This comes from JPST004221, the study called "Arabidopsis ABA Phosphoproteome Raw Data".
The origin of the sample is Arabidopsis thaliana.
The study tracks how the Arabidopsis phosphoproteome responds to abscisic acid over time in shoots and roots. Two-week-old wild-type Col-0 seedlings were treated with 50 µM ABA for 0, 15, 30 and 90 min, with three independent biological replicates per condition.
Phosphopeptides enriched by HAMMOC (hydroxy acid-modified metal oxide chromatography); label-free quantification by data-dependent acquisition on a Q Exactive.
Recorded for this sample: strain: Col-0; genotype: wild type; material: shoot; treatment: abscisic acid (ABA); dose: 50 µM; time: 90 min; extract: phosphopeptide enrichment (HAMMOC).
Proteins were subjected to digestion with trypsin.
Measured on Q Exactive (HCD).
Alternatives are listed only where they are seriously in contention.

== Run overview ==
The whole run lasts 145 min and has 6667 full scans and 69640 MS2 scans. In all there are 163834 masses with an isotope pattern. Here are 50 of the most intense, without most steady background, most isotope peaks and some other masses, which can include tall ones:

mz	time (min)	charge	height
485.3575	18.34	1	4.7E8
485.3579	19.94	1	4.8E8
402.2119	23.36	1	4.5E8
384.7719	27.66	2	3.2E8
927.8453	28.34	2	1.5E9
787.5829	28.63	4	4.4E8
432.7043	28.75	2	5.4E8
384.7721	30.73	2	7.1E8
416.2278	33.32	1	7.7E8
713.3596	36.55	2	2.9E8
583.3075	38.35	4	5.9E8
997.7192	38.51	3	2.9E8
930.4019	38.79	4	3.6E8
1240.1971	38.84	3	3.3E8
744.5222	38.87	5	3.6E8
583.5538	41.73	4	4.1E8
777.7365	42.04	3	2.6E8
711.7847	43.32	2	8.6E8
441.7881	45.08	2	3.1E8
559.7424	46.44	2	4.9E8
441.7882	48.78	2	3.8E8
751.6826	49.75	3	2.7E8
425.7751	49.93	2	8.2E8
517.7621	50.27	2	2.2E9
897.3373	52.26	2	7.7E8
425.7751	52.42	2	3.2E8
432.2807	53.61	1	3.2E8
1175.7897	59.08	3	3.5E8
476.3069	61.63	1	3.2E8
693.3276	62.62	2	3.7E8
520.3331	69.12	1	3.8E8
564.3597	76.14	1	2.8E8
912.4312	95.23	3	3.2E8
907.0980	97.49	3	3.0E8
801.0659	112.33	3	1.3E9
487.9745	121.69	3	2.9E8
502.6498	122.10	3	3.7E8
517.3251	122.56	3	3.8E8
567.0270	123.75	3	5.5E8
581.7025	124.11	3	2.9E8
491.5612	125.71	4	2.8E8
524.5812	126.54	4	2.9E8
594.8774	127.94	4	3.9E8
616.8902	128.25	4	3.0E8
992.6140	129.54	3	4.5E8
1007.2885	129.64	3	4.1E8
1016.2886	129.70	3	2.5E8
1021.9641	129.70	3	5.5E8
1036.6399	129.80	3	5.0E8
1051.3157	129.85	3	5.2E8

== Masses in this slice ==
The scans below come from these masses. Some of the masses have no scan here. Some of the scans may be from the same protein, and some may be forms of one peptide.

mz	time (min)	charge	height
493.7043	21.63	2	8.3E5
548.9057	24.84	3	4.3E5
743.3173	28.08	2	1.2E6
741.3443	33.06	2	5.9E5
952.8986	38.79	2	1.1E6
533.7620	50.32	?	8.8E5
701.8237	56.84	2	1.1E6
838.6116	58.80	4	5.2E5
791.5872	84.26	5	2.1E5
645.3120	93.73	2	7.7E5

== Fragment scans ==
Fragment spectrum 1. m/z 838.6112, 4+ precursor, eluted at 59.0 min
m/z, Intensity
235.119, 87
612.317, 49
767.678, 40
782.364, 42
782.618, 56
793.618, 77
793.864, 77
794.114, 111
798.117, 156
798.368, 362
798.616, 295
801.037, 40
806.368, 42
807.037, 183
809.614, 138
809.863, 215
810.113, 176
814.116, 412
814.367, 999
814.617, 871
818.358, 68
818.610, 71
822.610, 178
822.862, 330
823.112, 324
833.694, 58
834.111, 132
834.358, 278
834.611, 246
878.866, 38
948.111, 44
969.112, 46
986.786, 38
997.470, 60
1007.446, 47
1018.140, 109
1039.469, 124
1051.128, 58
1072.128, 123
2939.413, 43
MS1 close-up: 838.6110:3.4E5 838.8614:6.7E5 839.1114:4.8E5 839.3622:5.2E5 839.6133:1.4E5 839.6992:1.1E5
Peak annotations: 235.12: b2, 612.32: y13-H3PO4²⁺, 814.12: parent-H3PO4⁴⁺, 814.37: parent-H3PO4⁴⁺ iso1, 814.62: parent-H3PO4⁴⁺ iso2, 822.61: parent-CH4SO⁴⁺, 822.86: parent-CH4SO⁴⁺ iso1, 823.11: parent-CH4SO⁴⁺ iso2, 834.11: parent-H2O⁴⁺, 834.36: parent-NH3⁴⁺, 834.61: parent-NH3⁴⁺ iso1, 1072.13: y29³⁺
Putative peptide: HPDSRPSMEEVVNM[Oxidation]M[Oxidation]EEIRPSGSGPGS[Phospho]GNR
Confidence in the match: doubtful, 30%
Next best: HPDSRPSMEEVVNM[Oxidation]M[Oxidation]EEIRPSGS[Phospho]GPGSGNR (doubtful, 10%); HPDSRPSM[Oxidation]EEVVNM[Oxidation]MEEIRPS[Phospho]GSGPGSGNR (doubtful, 5%); HPDSRPSM[Oxidation]EEVVNMM[Oxidation]EEIRPS[Phospho]GSGPGSGNR (doubtful, 5%); none of these (tentative, 50%)

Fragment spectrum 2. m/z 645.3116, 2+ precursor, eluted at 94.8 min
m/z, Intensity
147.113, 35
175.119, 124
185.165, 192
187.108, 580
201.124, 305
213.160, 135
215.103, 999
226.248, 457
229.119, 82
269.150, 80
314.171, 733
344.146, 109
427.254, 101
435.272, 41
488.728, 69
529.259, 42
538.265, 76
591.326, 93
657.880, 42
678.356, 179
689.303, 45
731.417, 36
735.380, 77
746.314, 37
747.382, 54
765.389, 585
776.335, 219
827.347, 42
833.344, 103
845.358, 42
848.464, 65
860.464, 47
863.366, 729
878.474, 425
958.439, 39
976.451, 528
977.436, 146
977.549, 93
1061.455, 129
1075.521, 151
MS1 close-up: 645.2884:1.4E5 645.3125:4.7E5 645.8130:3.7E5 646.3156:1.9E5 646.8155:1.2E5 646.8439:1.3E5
Peak annotations: 175.12: y1, 185.17: VL-CO internal, 187.11: a2, 201.12: LS internal, 213.16: VL internal, 215.10: b2, 314.17: b3, 427.25: b4, 435.27: y3, 488.73: y8²⁺, 529.26: y9-H2O²⁺, 538.27: y9²⁺, 591.33: y5-H3PO4, 678.36: y6-H3PO4, 689.30: y5, 765.39: y7-H3PO4, 776.34: y6, 845.36: y7-H2O, 863.37: y7, 878.47: y8-H3PO4, 958.44: y8-H2O, 976.45: y8, 977.55: y9-H3PO4, 1075.52: y9
Putative peptide: DVVLSSSS[Phospho]FLR
Confidence in the match: tentative, 55%
Next best: DVVLSSS[Phospho]SFLR (tentative, 45%)

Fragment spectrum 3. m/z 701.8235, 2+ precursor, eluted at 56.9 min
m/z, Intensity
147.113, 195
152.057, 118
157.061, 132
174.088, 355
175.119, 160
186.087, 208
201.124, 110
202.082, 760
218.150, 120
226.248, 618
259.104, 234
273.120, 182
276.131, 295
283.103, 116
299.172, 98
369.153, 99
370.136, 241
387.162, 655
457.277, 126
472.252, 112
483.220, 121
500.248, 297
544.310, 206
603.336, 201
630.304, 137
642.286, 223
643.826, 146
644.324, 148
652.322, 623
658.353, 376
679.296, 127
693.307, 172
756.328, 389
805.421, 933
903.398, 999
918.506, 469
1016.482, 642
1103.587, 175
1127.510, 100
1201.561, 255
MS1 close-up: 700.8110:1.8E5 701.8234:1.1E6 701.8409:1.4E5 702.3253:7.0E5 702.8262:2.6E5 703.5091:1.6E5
Peak annotations: 147.11: y1, 174.09: a2, 186.09: GQ internal, 201.12: y2-NH3, 202.08: b2, 218.15: y2, 259.10: b3, 273.12: SGQ internal, 299.17: GQI internal, 369.15: b4-H2O, 370.14: b4-NH3, 387.16: b4, 457.28: y5-H3PO4, 472.25: a5, 483.22: b5-NH3, 500.25: b5, 544.31: y6-H3PO4, 642.29: y6, 658.35: y7-H3PO4, 693.31: parent-NH3²⁺, 756.33: y7, 805.42: y8-H3PO4, 903.40: y8, 918.51: y9-H3PO4, 1016.48: y9, 1103.59: y11-H3PO4, 1127.51: y10-NH3, 1201.56: y11
Putative peptide: NSGQIFNSGS[Phospho]LAK
Confidence in the match: fairly confident, 95%

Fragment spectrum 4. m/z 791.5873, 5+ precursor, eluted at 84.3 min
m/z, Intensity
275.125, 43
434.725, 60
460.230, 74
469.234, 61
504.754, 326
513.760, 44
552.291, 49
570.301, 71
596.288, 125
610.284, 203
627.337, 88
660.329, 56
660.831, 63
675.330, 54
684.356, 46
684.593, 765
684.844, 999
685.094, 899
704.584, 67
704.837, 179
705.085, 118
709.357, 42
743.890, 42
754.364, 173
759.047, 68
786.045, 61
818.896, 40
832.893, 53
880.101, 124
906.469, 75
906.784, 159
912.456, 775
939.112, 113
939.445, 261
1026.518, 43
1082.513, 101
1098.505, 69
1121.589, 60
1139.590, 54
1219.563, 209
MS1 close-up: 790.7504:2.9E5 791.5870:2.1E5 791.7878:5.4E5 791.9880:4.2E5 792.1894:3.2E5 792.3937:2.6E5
Peak annotations: 275.13: b2, 434.73: b9²⁺, 469.23: b10-H3PO4²⁺, 504.75: b11-H3PO4²⁺, 610.28: b12²⁺, 627.34: b6, 684.36: b7, 880.10: y26³⁺, 912.46: y27³⁺, 1121.59: b12-H3PO4, 1219.56: b12
Putative peptide: HHGPVVGPSS[Phospho]ALPPAITSAERPSGGDEARPSGWSSGIPR
Confidence in the match: doubtful, 15%
Next best: HHGPVVGPSSALPPAITSAERPSGGDEARPSGWSS[Phospho]GIPR (doubtful, 15%); HHGPVVGPSSALPPAITSAERPSGGDEARPSGWS[Phospho]SGIPR (doubtful, 15%); HHGPVVGPS[Phospho]SALPPAITSAERPSGGDEARPSGWSSGIPR (doubtful, 5%); none of these (tentative, 50%)

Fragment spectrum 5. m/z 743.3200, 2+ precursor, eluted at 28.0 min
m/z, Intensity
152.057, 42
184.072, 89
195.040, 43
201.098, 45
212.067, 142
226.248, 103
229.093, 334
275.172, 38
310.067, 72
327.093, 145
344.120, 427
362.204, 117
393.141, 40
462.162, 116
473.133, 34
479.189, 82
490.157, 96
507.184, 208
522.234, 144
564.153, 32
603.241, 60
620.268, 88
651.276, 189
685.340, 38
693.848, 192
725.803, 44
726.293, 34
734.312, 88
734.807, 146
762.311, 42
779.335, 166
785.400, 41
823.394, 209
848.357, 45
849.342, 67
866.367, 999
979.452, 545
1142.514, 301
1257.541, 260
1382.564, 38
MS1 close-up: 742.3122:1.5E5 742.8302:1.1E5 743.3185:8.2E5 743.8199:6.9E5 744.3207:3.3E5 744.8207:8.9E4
Peak annotations: 201.10: a2, 212.07: b2-NH3, 229.09: b2, 275.17: y2, 327.09: b3-NH3, 344.12: b3, 362.20: y3, 393.14: NDY internal, 479.19: a4, 490.16: b4-NH3, 507.18: b4, 522.23: y4, 603.24: b5-NH3, 620.27: b5, 651.28: y5, 734.31: parent-H2O²⁺, 734.81: parent-NH3²⁺, 762.31: y6-NH3, 779.34: y6, 848.36: y7-H2O, 849.34: y7-NH3, 866.37: y7, 979.45: y8, 1142.51: y9, 1257.54: y10
Putative peptide: NNDYLSQEC[Carbamidomethyl]SQK
Confidence in the match: confident, 99%

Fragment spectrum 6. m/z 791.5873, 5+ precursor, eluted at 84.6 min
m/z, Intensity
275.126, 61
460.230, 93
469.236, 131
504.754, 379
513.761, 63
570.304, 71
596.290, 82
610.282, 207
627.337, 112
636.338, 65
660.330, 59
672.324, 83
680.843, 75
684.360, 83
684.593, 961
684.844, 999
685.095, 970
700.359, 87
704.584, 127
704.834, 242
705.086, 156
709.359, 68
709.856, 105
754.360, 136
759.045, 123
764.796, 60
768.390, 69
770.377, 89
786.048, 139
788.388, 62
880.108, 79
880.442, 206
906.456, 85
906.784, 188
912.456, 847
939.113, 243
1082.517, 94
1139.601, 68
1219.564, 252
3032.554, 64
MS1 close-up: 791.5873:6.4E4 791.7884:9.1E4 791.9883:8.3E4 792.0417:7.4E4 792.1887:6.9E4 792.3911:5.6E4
Peak annotations: 275.13: b2, 469.24: b10-H3PO4²⁺, 504.75: b11-H3PO4²⁺, 610.28: b12²⁺, 627.34: b6, 684.36: b7, 700.36: y13²⁺, 880.11: y26³⁺, 880.44: y26³⁺ iso1, 912.46: y27³⁺, 1219.56: b12
Putative peptide: HHGPVVGPSS[Phospho]ALPPAITSAERPSGGDEARPSGWSSGIPR
Confidence in the match: doubtful, 20%
Next best: HHGPVVGPS[Phospho]SALPPAITSAERPSGGDEARPSGWSSGIPR (doubtful, 20%); HHGPVVGPSSALPPAITS[Phospho]AERPSGGDEARPSGWSSGIPR (doubtful, 5%); HHGPVVGPSSALPPAITSAERPS[Phospho]GGDEARPSGWSSGIPR (doubtful, 5%); none of these (tentative, 50%)

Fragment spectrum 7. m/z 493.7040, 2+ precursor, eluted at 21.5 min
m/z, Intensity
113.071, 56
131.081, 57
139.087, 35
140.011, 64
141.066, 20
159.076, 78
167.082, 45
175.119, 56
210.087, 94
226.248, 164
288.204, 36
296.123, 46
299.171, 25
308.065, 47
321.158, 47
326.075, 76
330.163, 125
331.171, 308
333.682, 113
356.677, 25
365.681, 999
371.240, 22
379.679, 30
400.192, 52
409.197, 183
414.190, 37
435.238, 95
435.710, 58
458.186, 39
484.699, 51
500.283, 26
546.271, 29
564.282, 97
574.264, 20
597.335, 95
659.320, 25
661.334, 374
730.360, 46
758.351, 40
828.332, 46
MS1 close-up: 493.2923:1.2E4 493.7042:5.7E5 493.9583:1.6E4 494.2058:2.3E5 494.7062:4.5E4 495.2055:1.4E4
Peak annotations: 131.08: a2, 141.07: b2-H2O, 159.08: b2, 175.12: y1, 288.20: y2, 299.17: y5-CH4SO²⁺, 308.07: b3-H2O, 326.08: b3, 331.17: y5²⁺, 365.68: y6-H3PO4²⁺, 371.24: y3-CH4SO, 409.20: y7-H3PO4²⁺, 435.24: y3, 458.19: y7²⁺, 484.70: parent-H2O²⁺, 500.28: y4-CH4SO, 546.27: y4-H2O, 564.28: y4, 597.34: y5-CH4SO, 661.33: y5, 730.36: y6-H3PO4, 828.33: y6
Putative peptide: ASS[Phospho]PEM[Oxidation]IR
Confidence in the match: confident, 99%

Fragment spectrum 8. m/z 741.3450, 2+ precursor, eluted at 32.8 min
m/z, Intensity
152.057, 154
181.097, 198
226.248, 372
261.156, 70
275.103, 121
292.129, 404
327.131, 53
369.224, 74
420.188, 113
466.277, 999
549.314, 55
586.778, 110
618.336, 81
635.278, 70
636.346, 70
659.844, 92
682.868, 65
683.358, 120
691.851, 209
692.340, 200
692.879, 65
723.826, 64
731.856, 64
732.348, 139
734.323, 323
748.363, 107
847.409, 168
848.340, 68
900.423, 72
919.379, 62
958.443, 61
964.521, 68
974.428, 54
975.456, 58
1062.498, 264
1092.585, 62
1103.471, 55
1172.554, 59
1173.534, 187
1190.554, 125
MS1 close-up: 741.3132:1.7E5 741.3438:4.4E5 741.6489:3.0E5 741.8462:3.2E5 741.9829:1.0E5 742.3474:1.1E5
Peak annotations: 275.10: b2-NH3, 292.13: b2, 369.22: y3, 420.19: b3, 466.28: y4, 549.31: y5-H3PO4, 586.78: y10-H2O²⁺, 635.28: b5, 636.35: y6-H3PO4, 734.32: y6, 748.36: b6, 847.41: y7, 958.44: y8-NH3, 964.52: y9-H3PO4, 1062.50: y9, 1092.59: y10-H3PO4, 1172.55: y10-H2O, 1173.53: y10-NH3, 1190.55: y10
Putative peptide: YQQSQIST[Phospho]PPPR
Confidence in the match: fairly confident, 95%
Probable second peptide in the scan: FNEQEAEAAEENNNENQNK/3 at m/z 741.32, with 261.16: y2, 848.34: b7, 919.38: b8, 974.43: y8, 1103.47: y9

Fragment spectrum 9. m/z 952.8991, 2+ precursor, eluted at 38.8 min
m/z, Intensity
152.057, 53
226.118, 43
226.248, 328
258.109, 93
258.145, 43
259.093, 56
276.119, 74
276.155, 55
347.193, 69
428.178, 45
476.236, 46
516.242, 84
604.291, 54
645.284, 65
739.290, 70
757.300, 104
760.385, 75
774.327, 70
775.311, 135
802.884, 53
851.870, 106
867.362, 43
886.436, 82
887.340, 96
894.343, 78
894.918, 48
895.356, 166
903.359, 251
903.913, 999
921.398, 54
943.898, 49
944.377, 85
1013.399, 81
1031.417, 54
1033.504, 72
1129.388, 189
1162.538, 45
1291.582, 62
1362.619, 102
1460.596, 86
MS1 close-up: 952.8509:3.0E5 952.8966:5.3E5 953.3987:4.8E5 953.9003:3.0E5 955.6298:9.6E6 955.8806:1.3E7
Peak annotations: 258.11: QE internal, 258.15: y2-H2O, 259.09: EE internal, 276.16: y2, 347.19: y3, 428.18: b4-NH3, 476.24: y4, 516.24: b5, 604.29: y5, 645.28: b6, 757.30: b7-NH3, 760.39: y7, 774.33: b7, 802.88: y15-H3PO4²⁺, 851.87: y15²⁺, 903.91: parent-H3PO4²⁺, 921.40: b8, 943.90: parent-H2O²⁺, 1033.50: y10-H3PO4, 1162.54: y11-H3PO4, 1291.58: y12-H3PO4, 1362.62: y13-H3PO4, 1460.60: y13
Putative peptide: SDNKAEEFGS[Phospho]GVQEAEK
Confidence in the match: confident, 99%

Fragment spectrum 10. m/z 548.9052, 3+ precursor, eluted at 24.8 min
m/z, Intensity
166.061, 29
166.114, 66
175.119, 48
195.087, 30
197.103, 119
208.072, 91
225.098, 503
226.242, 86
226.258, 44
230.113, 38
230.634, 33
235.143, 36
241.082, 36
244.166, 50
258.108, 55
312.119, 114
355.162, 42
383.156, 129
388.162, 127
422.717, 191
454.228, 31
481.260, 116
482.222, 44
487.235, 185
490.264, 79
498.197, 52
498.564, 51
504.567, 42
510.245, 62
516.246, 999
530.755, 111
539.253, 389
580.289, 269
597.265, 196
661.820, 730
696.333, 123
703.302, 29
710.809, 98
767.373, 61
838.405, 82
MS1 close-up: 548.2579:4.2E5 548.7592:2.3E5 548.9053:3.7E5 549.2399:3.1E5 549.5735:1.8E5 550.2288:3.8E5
Peak annotations: 166.11: y2²⁺, 175.12: y1, 197.10: a2, 225.10: b2, 230.63: y3²⁺, 388.16: b3, 422.72: y7-H3PO4²⁺, 487.24: b4, 516.25: parent-H3PO4³⁺, 530.76: y9-H3PO4²⁺, 580.29: y10-H3PO4²⁺, 661.82: y11-H3PO4²⁺, 703.30: b6, 710.81: y11²⁺
Putative peptide: SHYVTDS[Phospho]VSEERR
Confidence in the match: tentative, 55%
Next best: SHYVTDSVS[Phospho]EERR (tentative, 45%)

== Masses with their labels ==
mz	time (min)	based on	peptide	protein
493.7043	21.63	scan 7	ASS[Phospho]PEM[Oxidation]IR	At3g08680
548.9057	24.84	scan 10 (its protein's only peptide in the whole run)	SHYVTDS[Phospho]VSEERR (site uncertain)	NCBP (rests on one peptide)
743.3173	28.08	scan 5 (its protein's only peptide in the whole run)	NNDYLSQEC[Carbamidomethyl]SQK	PLA2-ALPHA (rests on one peptide)
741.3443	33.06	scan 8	YQQSQIST[Phospho]PPPR	CKL2
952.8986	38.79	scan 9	SDNKAEEFGS[Phospho]GVQEAEK	At3g08680
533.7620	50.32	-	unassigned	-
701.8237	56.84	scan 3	NSGQIFNSGS[Phospho]LAK	CKL2
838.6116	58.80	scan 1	HPDSRPSMEEVVNM[Oxidation]M[Oxidation]EEIRPSGSGPGS[Phospho]GNR (only a guess)	At3g08680, if the peptide is right
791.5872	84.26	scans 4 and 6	HHGPVVGPSS[Phospho]ALPPAITSAERPSGGDEARPSGWSSGIPR (only a guess)	CKL2, if the peptide is right
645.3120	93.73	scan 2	DVVLSSSS[Phospho]FLR (site uncertain)	CKL2

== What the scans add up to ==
- Scans 2, 3 and 8: 3 peptides of Casein kinase 1-like protein 2 (CKL2, Q9CAI5). These scans cover residues 294-305, 346-358 and 372-382 of its 465 residues. Scans 4 and 6 may belong here too.
- Scans 7 and 9: 2 peptides of Probable inactive receptor kinase At3g08680 (At3g08680, Q9C9Y8). These scans cover residues 305-321 and 627-634 of its 640 residues. Scan 1 may belong here too.